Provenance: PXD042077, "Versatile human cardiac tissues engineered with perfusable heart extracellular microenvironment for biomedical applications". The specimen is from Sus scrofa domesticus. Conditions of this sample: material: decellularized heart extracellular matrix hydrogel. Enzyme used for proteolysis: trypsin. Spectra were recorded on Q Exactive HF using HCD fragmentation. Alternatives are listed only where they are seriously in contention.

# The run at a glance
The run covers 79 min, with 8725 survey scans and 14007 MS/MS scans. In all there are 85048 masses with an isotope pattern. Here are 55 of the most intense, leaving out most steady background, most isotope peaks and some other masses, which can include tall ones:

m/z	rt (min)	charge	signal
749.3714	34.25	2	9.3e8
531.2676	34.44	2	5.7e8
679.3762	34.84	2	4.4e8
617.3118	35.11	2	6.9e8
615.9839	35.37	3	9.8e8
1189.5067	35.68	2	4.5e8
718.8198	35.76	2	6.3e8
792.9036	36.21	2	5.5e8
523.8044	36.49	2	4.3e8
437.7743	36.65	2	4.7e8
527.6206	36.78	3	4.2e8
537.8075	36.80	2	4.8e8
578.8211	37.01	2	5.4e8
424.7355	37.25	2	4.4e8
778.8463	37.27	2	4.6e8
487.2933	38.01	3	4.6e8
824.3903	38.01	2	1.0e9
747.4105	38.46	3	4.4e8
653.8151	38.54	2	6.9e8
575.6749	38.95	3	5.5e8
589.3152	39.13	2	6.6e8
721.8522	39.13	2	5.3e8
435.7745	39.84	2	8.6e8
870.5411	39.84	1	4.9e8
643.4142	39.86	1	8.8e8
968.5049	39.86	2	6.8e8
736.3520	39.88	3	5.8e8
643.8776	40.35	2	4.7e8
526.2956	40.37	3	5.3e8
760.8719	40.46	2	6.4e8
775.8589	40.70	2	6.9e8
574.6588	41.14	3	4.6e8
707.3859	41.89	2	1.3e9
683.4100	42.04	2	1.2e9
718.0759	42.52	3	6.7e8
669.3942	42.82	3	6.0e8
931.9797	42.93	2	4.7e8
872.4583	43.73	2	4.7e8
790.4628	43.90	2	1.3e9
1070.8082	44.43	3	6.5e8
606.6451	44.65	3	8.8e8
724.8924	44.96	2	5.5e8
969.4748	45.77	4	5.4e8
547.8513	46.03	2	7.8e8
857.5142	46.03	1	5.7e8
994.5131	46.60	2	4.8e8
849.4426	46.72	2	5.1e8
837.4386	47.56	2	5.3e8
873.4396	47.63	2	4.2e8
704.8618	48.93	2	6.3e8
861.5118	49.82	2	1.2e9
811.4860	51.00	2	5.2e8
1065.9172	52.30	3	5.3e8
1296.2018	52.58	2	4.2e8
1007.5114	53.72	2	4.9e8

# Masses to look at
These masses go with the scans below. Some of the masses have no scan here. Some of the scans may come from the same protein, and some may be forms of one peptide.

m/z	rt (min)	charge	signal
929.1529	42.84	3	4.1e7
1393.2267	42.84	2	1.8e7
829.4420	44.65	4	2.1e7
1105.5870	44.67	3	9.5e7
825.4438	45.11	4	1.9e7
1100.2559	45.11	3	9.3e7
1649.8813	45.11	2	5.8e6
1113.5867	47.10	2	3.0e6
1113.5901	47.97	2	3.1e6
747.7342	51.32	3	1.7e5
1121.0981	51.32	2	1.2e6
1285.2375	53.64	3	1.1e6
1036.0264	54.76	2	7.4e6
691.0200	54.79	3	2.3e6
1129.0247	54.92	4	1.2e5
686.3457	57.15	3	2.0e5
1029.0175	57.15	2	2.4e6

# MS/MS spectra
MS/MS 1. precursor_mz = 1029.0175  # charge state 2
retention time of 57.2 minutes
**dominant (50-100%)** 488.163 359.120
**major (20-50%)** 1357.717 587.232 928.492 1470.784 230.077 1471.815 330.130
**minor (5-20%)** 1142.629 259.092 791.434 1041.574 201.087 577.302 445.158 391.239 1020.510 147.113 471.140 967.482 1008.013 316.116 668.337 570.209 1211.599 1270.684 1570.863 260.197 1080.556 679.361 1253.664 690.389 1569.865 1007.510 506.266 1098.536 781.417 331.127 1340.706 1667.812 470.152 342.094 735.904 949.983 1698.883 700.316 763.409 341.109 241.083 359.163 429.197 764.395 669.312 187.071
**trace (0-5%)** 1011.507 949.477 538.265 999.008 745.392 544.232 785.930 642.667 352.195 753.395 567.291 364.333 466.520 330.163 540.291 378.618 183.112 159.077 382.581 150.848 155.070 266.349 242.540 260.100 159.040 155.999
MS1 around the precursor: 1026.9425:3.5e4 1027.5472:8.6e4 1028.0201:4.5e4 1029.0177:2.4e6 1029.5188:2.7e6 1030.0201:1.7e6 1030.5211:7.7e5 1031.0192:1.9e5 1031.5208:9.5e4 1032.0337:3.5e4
Best hit: [Carbamyl]-DAEEVISQTIHTIADMIK
Estimated confidence: 0.85
Other contenders: something else (confidence 0.15)
Protein: Collagen alpha-1(VI) chain (A0A480QX91)
Identified fragments:
* 147.113 = y1
* 260.197 = y2
* 391.239 = y3
* 506.266 = y4
* 577.302 = y5
* 690.389 = y6
* 791.434 = y7
* 928.492 = y8
* 1041.574 = y9
* 1142.629 = y10
* 1270.684 = y11
* 1357.717 = y12
* 679.361 = y12 2+
* 735.904 = y13 2+
* 1569.865 = y14
* 159.040 = b1
* 230.077 = b2
* 359.120 = b3
* 488.163 = b4
* 587.232 = b5
* 700.316 = b6
* 1253.664 = y11-NH3
* 341.109 = b3-H2O
* 470.152 = b4-H2O
* 331.127 = a3
* 1020.510 = precursor-NH3 2+
* 159.077 = internal-AD-CO
* 187.071 = internal-AD
* 201.087 = internal-AE
* 241.083 = internal-EE-H2O
* 259.092 = internal-EE
* 330.130 = internal-AEE
* 429.197 = internal-AEEV
* 1570.863 = y14 isotope

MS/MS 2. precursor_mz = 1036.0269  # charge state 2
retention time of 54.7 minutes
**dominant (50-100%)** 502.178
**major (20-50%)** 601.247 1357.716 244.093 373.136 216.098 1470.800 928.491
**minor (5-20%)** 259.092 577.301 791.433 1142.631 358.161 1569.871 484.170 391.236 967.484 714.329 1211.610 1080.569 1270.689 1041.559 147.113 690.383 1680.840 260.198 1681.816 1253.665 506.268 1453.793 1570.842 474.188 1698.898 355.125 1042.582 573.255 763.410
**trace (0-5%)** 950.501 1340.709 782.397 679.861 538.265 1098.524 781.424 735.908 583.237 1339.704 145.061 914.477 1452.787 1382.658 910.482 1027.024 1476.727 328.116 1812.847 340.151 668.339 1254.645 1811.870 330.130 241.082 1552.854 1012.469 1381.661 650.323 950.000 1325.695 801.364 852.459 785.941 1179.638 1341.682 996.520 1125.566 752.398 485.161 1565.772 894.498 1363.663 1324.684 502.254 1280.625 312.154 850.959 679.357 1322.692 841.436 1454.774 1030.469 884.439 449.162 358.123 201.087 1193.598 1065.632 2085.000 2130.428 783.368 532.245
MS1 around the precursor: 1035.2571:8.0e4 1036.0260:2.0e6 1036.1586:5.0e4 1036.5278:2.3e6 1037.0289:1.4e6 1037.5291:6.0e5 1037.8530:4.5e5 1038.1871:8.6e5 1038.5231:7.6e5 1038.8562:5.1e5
Against scan 1, the neutral mass is about 14.02 Da heavier. Shared peaks include that scan's y7, y8, y10, y11, y12, y12 2+, y13 2+ and y14. Moved by the same mass: that scan's b2 to 244.093, b3 to 373.136, b4 to 502.178, b5 to 601.247, b6 to 714.329.
Best hit: [Carbamidomethyl]-DAEEVISQTIHTIADMIK
Estimated confidence: 0.85
Other contenders: something else (confidence 0.15)
Protein: Collagen alpha-1(VI) chain (A0A480QX91)
Identified fragments:
* 147.113 = y1
* 260.198 = y2
* 391.236 = y3
* 506.268 = y4
* 577.301 = y5
* 690.383 = y6
* 791.433 = y7
* 928.491 = y8
* 1142.631 = y10
* 1270.689 = y11
* 1357.716 = y12
* 679.357 = y12 2+
* 1470.800 = y13
* 735.908 = y13 2+
* 1569.871 = y14
* 1698.898 = y15
* 914.477 = y16 2+
* 950.000 = y17 2+
* 244.093 = b2
* 373.136 = b3
* 502.178 = b4
* 601.247 = b5
* 714.329 = b6
* 801.364 = b7
* 1030.469 = b9
* 1280.625 = b11
* 1381.661 = b12
* 1565.772 = b14
* 1811.870 = b16
* 910.482 = y8-H2O
* 1253.665 = y11-NH3
* 1339.704 = y12-H2O
* 1452.787 = y13-H2O
* 1453.793 = y13-NH3
* 1552.854 = y14-NH3
* 841.436 = y15-NH3 2+
* 355.125 = b3-H2O
* 484.170 = b4-H2O
* 583.237 = b5-H2O
* 1012.469 = b9-H2O
* 1363.663 = b12-H2O
* 1476.727 = b13-H2O
* 145.061 = a1
* 216.098 = a2
* 573.255 = a5
* 1027.024 = precursor-H2O 2+
* 201.087 = internal-AE
* 241.082 = internal-EE-H2O
* 259.092 = internal-EE
* 330.130 = internal-AEE
* 340.151 = internal-EEV-H2O
* 358.161 = internal-EEV
* 950.501 = y17 2+ isotope
* 1340.709 = y12-H2O isotope
* 1382.658 = b12 isotope

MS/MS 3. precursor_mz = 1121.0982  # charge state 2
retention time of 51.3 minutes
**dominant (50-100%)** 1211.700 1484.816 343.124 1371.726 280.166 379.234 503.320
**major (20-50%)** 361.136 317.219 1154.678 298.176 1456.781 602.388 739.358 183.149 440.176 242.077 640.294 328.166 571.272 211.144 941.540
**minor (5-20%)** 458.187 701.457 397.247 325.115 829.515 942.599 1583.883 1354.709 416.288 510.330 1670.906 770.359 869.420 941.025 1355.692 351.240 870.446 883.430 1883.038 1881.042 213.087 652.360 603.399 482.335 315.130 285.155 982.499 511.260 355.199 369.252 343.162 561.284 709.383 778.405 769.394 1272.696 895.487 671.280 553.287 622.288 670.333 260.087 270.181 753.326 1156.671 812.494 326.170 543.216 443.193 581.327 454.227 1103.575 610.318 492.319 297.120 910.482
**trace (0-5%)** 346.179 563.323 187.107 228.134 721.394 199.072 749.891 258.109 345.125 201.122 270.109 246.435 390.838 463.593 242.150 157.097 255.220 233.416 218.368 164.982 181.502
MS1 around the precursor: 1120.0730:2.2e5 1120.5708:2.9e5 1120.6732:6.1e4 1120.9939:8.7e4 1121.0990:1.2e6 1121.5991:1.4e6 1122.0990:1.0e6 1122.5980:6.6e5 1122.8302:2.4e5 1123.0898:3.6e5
Best hit: [Carbamyl]-DTTPLSVLC[Carbamidomethyl]GPDIQVVSVGIK
Estimated confidence: 0.90
Protein: Collagen alpha-1(VI) chain (A0A480QX91)
Identified fragments:
* 317.219 = y3
* 416.288 = y4
* 503.320 = y5
* 602.388 = y6
* 701.457 = y7
* 829.515 = y8
* 942.599 = y9
* 1154.678 = y11
* 1211.700 = y12
* 1371.726 = y13
* 1484.816 = y14
* 1583.883 = y15
* 1670.906 = y16
* 1881.042 = y18
* 941.025 = y18 2+
* 260.087 = b2
* 361.136 = b3
* 458.187 = b4
* 571.272 = b5
* 812.494 = y8-NH3
* 1354.709 = y13-NH3
* 242.077 = b2-H2O
* 343.124 = b3-H2O
* 440.176 = b4-H2O
* 640.294 = b6-H2O
* 739.358 = b7-H2O
* 157.097 = internal-VG
* 183.149 = internal-PL-CO
* 187.107 = internal-SV
* 201.122 = internal-LS
* 211.144 = internal-PL
* 213.087 = internal-PD
* 228.134 = internal-QV
* 242.150 = internal-IQ
* 270.109 = internal-GPD
* 270.181 = internal-VGI
* 280.166 = internal-PLS-H2O
* 298.176 = internal-PLS
* 326.170 = internal-PDI
* 397.247 = internal-PLSV
* 454.227 = internal-PDIQ
* 510.330 = internal-PLSVL

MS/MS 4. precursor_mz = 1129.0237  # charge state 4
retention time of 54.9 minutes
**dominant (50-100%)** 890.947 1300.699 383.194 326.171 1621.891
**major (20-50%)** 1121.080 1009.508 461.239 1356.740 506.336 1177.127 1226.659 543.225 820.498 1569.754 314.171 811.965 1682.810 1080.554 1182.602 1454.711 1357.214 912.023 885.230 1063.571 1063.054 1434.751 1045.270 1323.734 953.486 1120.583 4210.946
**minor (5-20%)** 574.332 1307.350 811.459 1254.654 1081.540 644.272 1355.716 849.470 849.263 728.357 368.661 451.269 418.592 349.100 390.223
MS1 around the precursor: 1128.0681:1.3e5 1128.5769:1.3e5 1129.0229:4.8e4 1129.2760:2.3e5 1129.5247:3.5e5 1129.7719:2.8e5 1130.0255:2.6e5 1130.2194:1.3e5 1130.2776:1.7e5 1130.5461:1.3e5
Best hit: [Carbamidomethyl]-MC[Carbamidomethyl]SC[Carbamidomethyl]C[Carbamidomethyl]EC[Carbamidomethyl]TC[Carbamidomethyl]GPIDILFVLDSSESIGLQNFEIAKDFIVK
Estimated confidence: 0.40
Other contenders: something else (confidence 0.60)
Protein: Collagen alpha-1(VI) chain (A0A480QX91), if the peptide is right
Identified fragments:
* 506.336 = y4
* 820.498 = y7
* 1323.734 = y11
* 1621.891 = y14
* 811.459 = y14 2+
* 1063.054 = y19 2+
* 1120.583 = y20 2+
* 1177.127 = y21 2+
* 1226.659 = y22 2+
* 1356.740 = y24 2+
* 349.100 = b2
* 885.230 = b6
* 1045.270 = b7
* 1434.751 = y12-NH3
* 314.171 = internal-EIA
* 326.171 = internal-PID
* 383.194 = internal-GPID
* 461.239 = internal-FEIA
* 811.965 = y14 2+ isotope
* 1121.080 = y20 2+ isotope

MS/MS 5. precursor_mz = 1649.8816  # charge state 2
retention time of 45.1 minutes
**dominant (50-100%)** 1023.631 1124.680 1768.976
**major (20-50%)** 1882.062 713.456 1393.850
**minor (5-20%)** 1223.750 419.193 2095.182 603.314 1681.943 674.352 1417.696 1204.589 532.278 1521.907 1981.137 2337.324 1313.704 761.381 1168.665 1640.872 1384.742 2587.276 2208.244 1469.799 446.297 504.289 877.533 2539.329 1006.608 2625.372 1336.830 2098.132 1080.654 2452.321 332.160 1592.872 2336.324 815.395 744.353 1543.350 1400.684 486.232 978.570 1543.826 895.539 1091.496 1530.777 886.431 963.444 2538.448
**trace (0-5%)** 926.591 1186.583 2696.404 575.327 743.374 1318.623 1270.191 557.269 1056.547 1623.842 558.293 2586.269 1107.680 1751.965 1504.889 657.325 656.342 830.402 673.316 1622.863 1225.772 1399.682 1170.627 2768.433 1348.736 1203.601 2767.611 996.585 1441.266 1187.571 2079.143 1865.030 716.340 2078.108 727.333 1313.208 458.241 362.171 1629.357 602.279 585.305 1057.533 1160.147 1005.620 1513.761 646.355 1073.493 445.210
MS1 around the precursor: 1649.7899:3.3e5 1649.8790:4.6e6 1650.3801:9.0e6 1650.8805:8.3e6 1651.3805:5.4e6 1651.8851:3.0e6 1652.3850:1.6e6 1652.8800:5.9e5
Best hit: DVFGLAASSDQLNVISC[Carbamidomethyl]QGLVTPGRPGISLVK
Estimated confidence: 0.99
Protein: Collagen alpha-1(VI) chain (A0A480QX91)
Identified fragments:
* 446.297 = y4
* 713.456 = y7
* 926.591 = y9
* 1023.631 = y10
* 1124.680 = y11
* 1223.750 = y12
* 1336.830 = y13
* 1393.850 = y14
* 1521.907 = y15
* 1681.943 = y16
* 1768.976 = y17
* 1882.062 = y18
* 1981.137 = y19
* 2095.182 = y20
* 2208.244 = y21
* 2336.324 = y22
* 1168.665 = y22 2+
* 2625.372 = y25
* 1313.208 = y25 2+
* 2696.404 = y26
* 1348.736 = y26 2+
* 362.171 = b3
* 419.193 = b4
* 532.278 = b5
* 603.314 = b6
* 674.352 = b7
* 761.381 = b8
* 963.444 = b10
* 1091.496 = b11
* 1204.589 = b12
* 1318.623 = b13
* 1417.696 = b14
* 1530.777 = b15
* 2586.269 = b25
* 1005.620 = y10-H2O
* 1006.608 = y10-NH3
* 1504.889 = y15-NH3
* 1751.965 = y17-NH3
* 1865.030 = y18-NH3
* 1160.147 = y22-NH3 2+
* 585.305 = b6-H2O
* 656.342 = b7-H2O
* 743.374 = b8-H2O
* 830.402 = b9-H2O
* 1073.493 = b11-H2O
* 1186.583 = b12-H2O
* 1187.571 = b12-NH3
* 1399.682 = b14-H2O
* 1400.684 = b14-NH3
* 1513.761 = b15-NH3
* 646.355 = a7
* 1640.872 = precursor-H2O 2+
* 1313.704 = y25 2+ isotope
* 2337.324 = y22 isotope
* 2587.276 = b25 isotope

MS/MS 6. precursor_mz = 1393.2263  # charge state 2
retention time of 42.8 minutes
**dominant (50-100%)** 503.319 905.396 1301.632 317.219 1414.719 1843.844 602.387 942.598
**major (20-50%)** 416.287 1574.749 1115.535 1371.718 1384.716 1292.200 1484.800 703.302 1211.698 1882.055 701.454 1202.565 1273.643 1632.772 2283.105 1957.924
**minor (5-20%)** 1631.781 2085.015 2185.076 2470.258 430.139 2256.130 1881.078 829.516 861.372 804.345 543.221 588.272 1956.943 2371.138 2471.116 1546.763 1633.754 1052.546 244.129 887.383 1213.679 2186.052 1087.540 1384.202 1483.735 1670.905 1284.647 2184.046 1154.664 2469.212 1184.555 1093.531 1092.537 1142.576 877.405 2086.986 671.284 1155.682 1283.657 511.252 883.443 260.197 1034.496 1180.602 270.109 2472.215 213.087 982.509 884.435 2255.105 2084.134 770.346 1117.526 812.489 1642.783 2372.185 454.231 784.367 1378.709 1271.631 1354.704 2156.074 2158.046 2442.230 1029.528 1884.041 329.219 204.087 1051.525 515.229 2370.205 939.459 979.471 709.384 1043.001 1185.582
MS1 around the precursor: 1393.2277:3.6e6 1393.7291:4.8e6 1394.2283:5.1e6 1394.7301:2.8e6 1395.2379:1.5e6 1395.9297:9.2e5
Compared with scan 3, this peptide measures about 544.26 Da heavier. Shared peaks include that scan's y8, y9, y11, y12, y13, y14, y16 and y18. Moved by the same mass: scan 3's b2 to 804.345 (b7 here), b3 to 905.396 (b8 here), b5 to 1115.535 (b10 here).
Best hit: SDTQRDTTPLSVLC[Carbamidomethyl]GPDIQVVSVGIK
Estimated confidence: 0.99
Protein: Collagen alpha-1(VI) chain (A0A480QX91)
Identified fragments:
* 260.197 = y2
* 317.219 = y3
* 416.287 = y4
* 503.319 = y5
* 602.387 = y6
* 701.454 = y7
* 829.516 = y8
* 942.598 = y9
* 1154.664 = y11
* 1211.698 = y12
* 1371.718 = y13
* 1484.800 = y14
* 1670.905 = y16
* 1881.078 = y18
* 1292.200 = y24 2+
* 588.272 = b5
* 703.302 = b6
* 804.345 = b7
* 905.396 = b8
* 1115.535 = b10
* 1202.565 = b11
* 1301.632 = b12
* 1414.719 = b13
* 1574.749 = b14
* 1631.781 = b15
* 1843.844 = b17
* 1956.943 = b18
* 2085.015 = b19
* 1043.001 = b19 2+
* 2184.046 = b20
* 1092.537 = b20 2+
* 2283.105 = b21
* 1185.582 = b22 2+
* 2469.212 = b23
* 812.489 = y8-NH3
* 1354.704 = y13-NH3
* 887.383 = b8-H2O
* 1184.555 = b11-H2O
* 1034.496 = b19-NH3 2+
* 877.405 = a8
* 1087.540 = a10
* 1273.643 = a12
* 1546.763 = a14
* 2156.074 = a20
* 1384.202 = precursor-H2O 2+
* 1384.716 = precursor-NH3 2+
* 213.087 = internal-PD
* 244.129 = internal-SVG
* 270.109 = internal-GPD
* 430.139 = internal-C[Carbamidomethyl]GPD
* 454.231 = internal-PDIQ
* 1632.772 = b15 isotope

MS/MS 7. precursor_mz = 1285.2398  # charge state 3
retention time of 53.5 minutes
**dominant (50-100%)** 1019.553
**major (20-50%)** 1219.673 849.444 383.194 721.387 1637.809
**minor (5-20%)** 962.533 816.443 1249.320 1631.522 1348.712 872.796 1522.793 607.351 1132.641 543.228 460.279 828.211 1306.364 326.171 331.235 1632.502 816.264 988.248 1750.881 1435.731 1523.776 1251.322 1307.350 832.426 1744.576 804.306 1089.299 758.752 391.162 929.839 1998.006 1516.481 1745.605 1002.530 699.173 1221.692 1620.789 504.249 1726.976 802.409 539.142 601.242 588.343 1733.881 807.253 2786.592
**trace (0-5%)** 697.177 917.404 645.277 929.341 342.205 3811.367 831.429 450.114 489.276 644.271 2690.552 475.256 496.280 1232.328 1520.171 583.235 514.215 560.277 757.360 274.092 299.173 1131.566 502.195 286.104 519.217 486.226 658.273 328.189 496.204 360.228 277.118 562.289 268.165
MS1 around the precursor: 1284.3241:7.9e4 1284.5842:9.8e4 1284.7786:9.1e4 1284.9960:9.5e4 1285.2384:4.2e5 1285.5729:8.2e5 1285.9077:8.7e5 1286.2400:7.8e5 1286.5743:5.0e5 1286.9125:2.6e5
Best hit: MC[Carbamidomethyl]SC[Carbamidomethyl]C[Carbamidomethyl]EC[Carbamidomethyl]TC[Carbamidomethyl]GPIDILFVLDSSESIGLQNFEIAK
Estimated confidence: 0.99
Protein: Collagen alpha-1(VI) chain (A0A480QX91)
Identified fragments:
* 331.235 = y3
* 460.279 = y4
* 607.351 = y5
* 721.387 = y6
* 849.444 = y7
* 962.533 = y8
* 1019.553 = y9
* 1132.641 = y10
* 1219.673 = y11
* 1348.712 = y12
* 1435.731 = y13
* 1522.793 = y14
* 1637.809 = y15
* 1750.881 = y16
* 539.142 = b4
* 699.173 = b5
* 828.211 = b6
* 988.248 = b7
* 1089.299 = b8
* 1249.320 = b9
* 1306.364 = b10
* 1516.481 = b12
* 1631.522 = b13
* 1744.576 = b14
* 831.429 = y7-H2O
* 832.426 = y7-NH3
* 1002.530 = y9-NH3
* 1620.789 = y15-NH3
* 1733.881 = y16-NH3
* 268.165 = internal-GPI
* 277.118 = internal-FE
* 299.173 = internal-GLQ
* 326.171 = internal-PID
* 328.189 = internal-VLD
* 342.205 = internal-IDI
* 360.228 = internal-LFV
* 383.194 = internal-GPID
* 391.162 = internal-NFE
* 450.114 = internal-C[Carbamidomethyl]C[Carbamidomethyl]E
* 475.256 = internal-FVLD
* 489.276 = internal-DILF
* 504.249 = internal-NFEI
* 519.217 = internal-QNFE

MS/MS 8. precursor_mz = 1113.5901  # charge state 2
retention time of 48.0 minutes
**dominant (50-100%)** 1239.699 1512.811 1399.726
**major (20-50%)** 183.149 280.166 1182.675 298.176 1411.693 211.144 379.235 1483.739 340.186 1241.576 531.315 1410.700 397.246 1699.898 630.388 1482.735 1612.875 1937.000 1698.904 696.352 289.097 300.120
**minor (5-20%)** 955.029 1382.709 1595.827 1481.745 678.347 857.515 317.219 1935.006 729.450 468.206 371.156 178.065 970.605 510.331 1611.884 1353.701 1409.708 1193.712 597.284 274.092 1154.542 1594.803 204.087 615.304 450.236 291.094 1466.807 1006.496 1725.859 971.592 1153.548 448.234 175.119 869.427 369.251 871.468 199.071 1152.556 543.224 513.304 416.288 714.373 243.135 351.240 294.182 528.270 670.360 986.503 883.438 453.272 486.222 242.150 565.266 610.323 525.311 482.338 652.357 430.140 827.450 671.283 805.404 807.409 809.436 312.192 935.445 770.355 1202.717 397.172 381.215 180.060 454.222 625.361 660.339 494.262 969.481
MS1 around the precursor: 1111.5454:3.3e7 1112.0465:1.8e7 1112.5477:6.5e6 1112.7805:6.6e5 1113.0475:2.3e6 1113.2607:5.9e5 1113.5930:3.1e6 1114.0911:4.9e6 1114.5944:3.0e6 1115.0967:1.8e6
Best hit: DTTPLSVLC[Carbamidomethyl]GPDIQVVS[Formyl]VGIK
Estimated confidence: 0.90
Protein: Collagen alpha-1(VI) chain (A0A480QX91)
Identified fragments:
* 317.219 = y3
* 416.288 = y4
* 531.315 = y5
* 630.388 = y6
* 729.450 = y7
* 857.515 = y8
* 970.605 = y9
* 1182.675 = y11
* 1239.699 = y12
* 1399.726 = y13
* 1512.811 = y14
* 1611.884 = y15
* 1698.904 = y16
* 955.029 = y18 2+
* 528.270 = b5
* 615.304 = b6
* 714.373 = b7
* 827.450 = b8
* 513.304 = y5-H2O
* 1382.709 = y13-NH3
* 199.071 = b2-H2O
* 300.120 = b3-H2O
* 397.172 = b4-H2O
* 597.284 = b6-H2O
* 696.352 = b7-H2O
* 809.436 = b8-H2O
* 969.481 = b9-H2O
* 280.166 = internal-PLS-H2O
* 294.182 = internal-TPL-H2O
* 298.176 = internal-PLS
* 312.192 = internal-TPL
* 397.246 = internal-PLSV
* 430.140 = internal-C[Carbamidomethyl]GPD
* 510.331 = internal-PLSVL
* 670.360 = internal-PLSVLC[Carbamidomethyl]
* 1612.875 = y15 isotope
* 1699.898 = y16 isotope

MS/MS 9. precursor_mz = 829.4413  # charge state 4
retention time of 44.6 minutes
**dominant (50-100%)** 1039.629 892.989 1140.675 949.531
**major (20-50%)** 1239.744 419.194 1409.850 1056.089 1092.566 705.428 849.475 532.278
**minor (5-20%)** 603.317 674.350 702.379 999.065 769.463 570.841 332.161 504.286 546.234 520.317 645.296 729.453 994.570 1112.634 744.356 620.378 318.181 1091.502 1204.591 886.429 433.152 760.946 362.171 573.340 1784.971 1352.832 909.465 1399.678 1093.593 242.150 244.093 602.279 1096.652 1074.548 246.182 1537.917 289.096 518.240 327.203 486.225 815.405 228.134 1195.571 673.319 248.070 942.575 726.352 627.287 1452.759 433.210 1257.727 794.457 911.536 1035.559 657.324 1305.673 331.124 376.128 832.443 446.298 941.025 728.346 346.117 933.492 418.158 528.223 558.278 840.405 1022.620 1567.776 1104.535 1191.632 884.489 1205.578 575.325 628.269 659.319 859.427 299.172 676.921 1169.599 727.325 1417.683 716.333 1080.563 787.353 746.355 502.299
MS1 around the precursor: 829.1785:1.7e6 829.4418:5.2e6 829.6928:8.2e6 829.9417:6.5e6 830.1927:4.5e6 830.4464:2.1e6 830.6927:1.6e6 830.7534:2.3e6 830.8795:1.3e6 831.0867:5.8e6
Relative to scan 5, the neutral mass is about 15.99 Da heavier. The peaks in common include that scan's b3, b4, b5, b6, b7, b11, b12 and y4. Shifted by that mass: that scan's y7 to 729.453, y9 to 942.575, y10 to 1039.629, y11 to 1140.675, y12 to 1239.744.
Best hit: DVFGLAASSDQLNVISC[Carbamidomethyl]QGLVTPGRP[Oxidation]GISLVK
Estimated confidence: 0.70
Other contenders: something else (confidence 0.30)
Protein: Collagen alpha-1(VI) chain (A0A480QX91), if the peptide is right
Identified fragments:
* 246.182 = y2
* 446.298 = y4
* 729.453 = y7
* 942.575 = y9
* 1039.629 = y10
* 520.317 = y10 2+
* 1140.675 = y11
* 570.841 = y11 2+
* 1239.744 = y12
* 620.378 = y12 2+
* 1352.832 = y13
* 676.921 = y13 2+
* 1409.850 = y14
* 705.428 = y14 2+
* 1537.917 = y15
* 769.463 = y15 2+
* 849.475 = y16 2+
* 1784.971 = y17
* 892.989 = y17 2+
* 949.531 = y18 2+
* 999.065 = y19 2+
* 1056.089 = y20 2+
* 1112.634 = y21 2+
* 362.171 = b3
* 419.194 = b4
* 532.278 = b5
* 603.317 = b6
* 674.350 = b7
* 1091.502 = b11
* 1204.591 = b12
* 760.946 = y15-NH3 2+
* 941.025 = y18-NH3 2+
* 1399.678 = b14-H2O
* 504.286 = a5
* 228.134 = internal-LN
* 242.150 = internal-QL
* 244.093 = internal-DQ
* 248.070 = internal-SC[Carbamidomethyl]
* 289.096 = internal-C[Carbamidomethyl]Q
* 299.172 = internal-QGL
* 318.181 = internal-FGL
* 327.203 = internal-LNV
* 331.124 = internal-SDQ
* 346.117 = internal-C[Carbamidomethyl]QG
* 376.128 = internal-SC[Carbamidomethyl]Q
* 418.158 = internal-SSDQ
* 433.152 = internal-SC[Carbamidomethyl]QG

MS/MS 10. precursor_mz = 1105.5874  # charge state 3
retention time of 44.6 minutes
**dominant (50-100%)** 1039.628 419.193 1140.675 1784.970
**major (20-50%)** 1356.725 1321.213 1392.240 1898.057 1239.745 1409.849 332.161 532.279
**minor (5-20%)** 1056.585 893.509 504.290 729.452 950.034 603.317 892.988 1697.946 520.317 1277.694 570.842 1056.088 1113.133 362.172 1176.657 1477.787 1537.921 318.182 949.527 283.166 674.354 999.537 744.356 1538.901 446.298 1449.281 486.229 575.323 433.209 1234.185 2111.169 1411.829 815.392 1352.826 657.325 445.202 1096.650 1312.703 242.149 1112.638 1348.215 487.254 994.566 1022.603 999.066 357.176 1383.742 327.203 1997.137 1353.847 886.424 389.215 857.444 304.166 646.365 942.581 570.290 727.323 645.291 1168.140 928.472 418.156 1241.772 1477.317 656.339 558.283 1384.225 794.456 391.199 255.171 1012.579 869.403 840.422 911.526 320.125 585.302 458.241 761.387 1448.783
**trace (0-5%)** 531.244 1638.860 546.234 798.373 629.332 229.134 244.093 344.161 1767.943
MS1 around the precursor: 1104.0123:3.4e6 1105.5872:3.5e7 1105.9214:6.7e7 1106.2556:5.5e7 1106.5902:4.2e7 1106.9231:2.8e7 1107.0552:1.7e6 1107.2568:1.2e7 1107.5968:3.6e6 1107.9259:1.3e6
Relative to scan 5, the neutral mass is about 15.99 Da heavier. The peaks in common include that scan's b3, b4, b5, b6, b7, b8 and y4. Shifted by that mass: scan 5's y7 to 729.452, y9 to 942.581, y10 to 1039.628, y11 to 1140.675, y12 to 1239.745.
Best hit: DVFGLAASSDQLNVISC[Carbamidomethyl]QGLVTPGRP[Oxidation]GISLVK
Estimated confidence: 0.70
Other contenders: something else (confidence 0.30)
Protein: Collagen alpha-1(VI) chain (A0A480QX91), if the peptide is right
Identified fragments:
* 446.298 = y4
* 729.452 = y7
* 942.581 = y9
* 1039.628 = y10
* 520.317 = y10 2+
* 1140.675 = y11
* 570.842 = y11 2+
* 1239.745 = y12
* 1352.826 = y13
* 1409.849 = y14
* 1537.921 = y15
* 1697.946 = y16
* 1784.970 = y17
* 892.988 = y17 2+
* 1898.057 = y18
* 949.527 = y18 2+
* 1997.137 = y19
* 999.066 = y19 2+
* 2111.169 = y20
* 1056.088 = y20 2+
* 1112.638 = y21 2+
* 1176.657 = y22 2+
* 1234.185 = y23 2+
* 1277.694 = y24 2+
* 1321.213 = y25 2+
* 1356.725 = y26 2+
* 1392.240 = y27 2+
* 1448.783 = y28 2+
* 362.172 = b3
* 419.193 = b4
* 532.279 = b5
* 603.317 = b6
* 674.354 = b7
* 761.387 = b8
* 1022.603 = y10-NH3
* 1767.943 = y17-NH3
* 1168.140 = y22-NH3 2+
* 1312.703 = y25-NH3 2+
* 1348.215 = y26-NH3 2+
* 1383.742 = y27-NH3 2+
* 344.161 = b3-H2O
* 585.302 = b6-H2O
* 656.339 = b7-H2O
* 391.199 = a4
* 575.323 = a6
* 242.149 = internal-QL
* 244.093 = internal-DQ
* 304.166 = internal-VFG
* 318.182 = internal-FGL
* 327.203 = internal-LNV
* 357.176 = internal-DQL
* 418.156 = internal-SSDQ
* 950.034 = y18 2+ isotope
* 1056.585 = y20 2+ isotope
* 1113.133 = y21 2+ isotope
* 1449.281 = y28 2+ isotope

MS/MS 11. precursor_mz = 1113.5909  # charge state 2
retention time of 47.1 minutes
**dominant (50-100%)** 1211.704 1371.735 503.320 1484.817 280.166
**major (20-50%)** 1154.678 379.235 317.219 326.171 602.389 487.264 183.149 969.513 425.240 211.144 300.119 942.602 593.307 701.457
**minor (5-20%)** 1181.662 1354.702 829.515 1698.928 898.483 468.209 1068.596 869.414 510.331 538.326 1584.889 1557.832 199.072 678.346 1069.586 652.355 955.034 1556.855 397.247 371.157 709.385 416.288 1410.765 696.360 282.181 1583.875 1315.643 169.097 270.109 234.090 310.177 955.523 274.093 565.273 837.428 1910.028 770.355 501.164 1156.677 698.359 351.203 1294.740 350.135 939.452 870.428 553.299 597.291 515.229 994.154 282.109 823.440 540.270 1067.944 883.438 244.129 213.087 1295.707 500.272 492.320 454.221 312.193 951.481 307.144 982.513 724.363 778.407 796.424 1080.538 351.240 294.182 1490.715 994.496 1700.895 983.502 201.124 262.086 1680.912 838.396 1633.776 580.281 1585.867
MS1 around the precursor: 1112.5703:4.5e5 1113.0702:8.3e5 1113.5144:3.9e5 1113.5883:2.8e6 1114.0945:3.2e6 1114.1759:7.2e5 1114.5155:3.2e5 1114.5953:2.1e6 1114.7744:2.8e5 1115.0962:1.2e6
The same precursor as scan 8. A modification may sit on another residue here, which would move the fragments between the two sites. The peaks in common include that scan's y3, y4, y16 and y18 2+.
Best hit: DTTPLS[Formyl]VLC[Carbamidomethyl]GPDIQVVSVGIK
Estimated confidence: 0.80
Other contenders: something else (confidence 0.20)
Protein: Collagen alpha-1(VI) chain (A0A480QX91), if the peptide is right
Identified fragments:
* 317.219 = y3
* 416.288 = y4
* 503.320 = y5
* 602.389 = y6
* 701.457 = y7
* 829.515 = y8
* 942.602 = y9
* 1154.678 = y11
* 1211.704 = y12
* 1371.735 = y13
* 1484.817 = y14
* 1583.875 = y15
* 1698.928 = y16
* 955.034 = y18 2+
* 1354.702 = y13-NH3
* 1680.912 = y16-H2O
* 199.072 = b2-H2O
* 300.119 = b3-H2O
* 244.129 = internal-SVG
* 270.109 = internal-GPD
* 294.182 = internal-TPL-H2O
* 312.193 = internal-TPL
* 326.171 = internal-PLS[Formyl]
* 425.240 = internal-PLS[Formyl]V
* 538.326 = internal-PLS[Formyl]VL
* 553.299 = internal-PDIQV
* 698.359 = internal-PLS[Formyl]VLC[Carbamidomethyl]
* 1584.889 = y15 isotope

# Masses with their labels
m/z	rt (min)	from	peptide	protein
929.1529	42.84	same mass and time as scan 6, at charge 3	SDTQRDTTPLSVLC[Carbamidomethyl]GPDIQVVSVGIK	Collagen alpha-1(VI) chain (A0A480QX91)
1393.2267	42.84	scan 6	SDTQRDTTPLSVLC[Carbamidomethyl]GPDIQVVSVGIK	Collagen alpha-1(VI) chain (A0A480QX91)
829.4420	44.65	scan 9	DVFGLAASSDQLNVISC[Carbamidomethyl]QGLVTPGRP[Oxidation]GISLVK (uncertain)	Collagen alpha-1(VI) chain (A0A480QX91), if the peptide is right
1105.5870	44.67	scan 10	DVFGLAASSDQLNVISC[Carbamidomethyl]QGLVTPGRP[Oxidation]GISLVK (uncertain)	Collagen alpha-1(VI) chain (A0A480QX91), if the peptide is right
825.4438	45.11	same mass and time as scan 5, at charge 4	DVFGLAASSDQLNVISC[Carbamidomethyl]QGLVTPGRPGISLVK	Collagen alpha-1(VI) chain (A0A480QX91)
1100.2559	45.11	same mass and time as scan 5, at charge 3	DVFGLAASSDQLNVISC[Carbamidomethyl]QGLVTPGRPGISLVK	Collagen alpha-1(VI) chain (A0A480QX91)
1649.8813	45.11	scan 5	DVFGLAASSDQLNVISC[Carbamidomethyl]QGLVTPGRPGISLVK	Collagen alpha-1(VI) chain (A0A480QX91)
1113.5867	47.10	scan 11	DTTPLS[Formyl]VLC[Carbamidomethyl]GPDIQVVSVGIK (uncertain)	Collagen alpha-1(VI) chain (A0A480QX91), if the peptide is right
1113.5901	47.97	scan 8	DTTPLSVLC[Carbamidomethyl]GPDIQVVS[Formyl]VGIK	Collagen alpha-1(VI) chain (A0A480QX91)
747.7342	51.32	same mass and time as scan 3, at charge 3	[Carbamyl]-DTTPLSVLC[Carbamidomethyl]GPDIQVVSVGIK	Collagen alpha-1(VI) chain (A0A480QX91)
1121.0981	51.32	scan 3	[Carbamyl]-DTTPLSVLC[Carbamidomethyl]GPDIQVVSVGIK	Collagen alpha-1(VI) chain (A0A480QX91)
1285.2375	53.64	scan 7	MC[Carbamidomethyl]SC[Carbamidomethyl]C[Carbamidomethyl]EC[Carbamidomethyl]TC[Carbamidomethyl]GPIDILFVLDSSESIGLQNFEIAK	Collagen alpha-1(VI) chain (A0A480QX91)
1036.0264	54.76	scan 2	[Carbamidomethyl]-DAEEVISQTIHTIADMIK	Collagen alpha-1(VI) chain (A0A480QX91)
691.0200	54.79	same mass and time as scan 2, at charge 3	[Carbamidomethyl]-DAEEVISQTIHTIADMIK	Collagen alpha-1(VI) chain (A0A480QX91)
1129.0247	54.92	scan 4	[Carbamidomethyl]-MC[Carbamidomethyl]SC[Carbamidomethyl]C[Carbamidomethyl]EC[Carbamidomethyl]TC[Carbamidomethyl]GPIDILFVLDSSESIGLQNFEIAKDFIVK (only a guess)	Collagen alpha-1(VI) chain (A0A480QX91), if the peptide is right
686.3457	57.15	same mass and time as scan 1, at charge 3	[Carbamyl]-DAEEVISQTIHTIADMIK	Collagen alpha-1(VI) chain (A0A480QX91)
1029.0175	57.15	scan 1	[Carbamyl]-DAEEVISQTIHTIADMIK	Collagen alpha-1(VI) chain (A0A480QX91)

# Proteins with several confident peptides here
- Scans 1, 2, 3, 5, 6, 7 and 8: 5 peptides of Collagen alpha-1(VI) chain (A0A480QX91). These scans cover residues 223-240, 725-757 and 854-911 of its 1149 residues. Scans 4, 9, 10 and 11 may belong here too.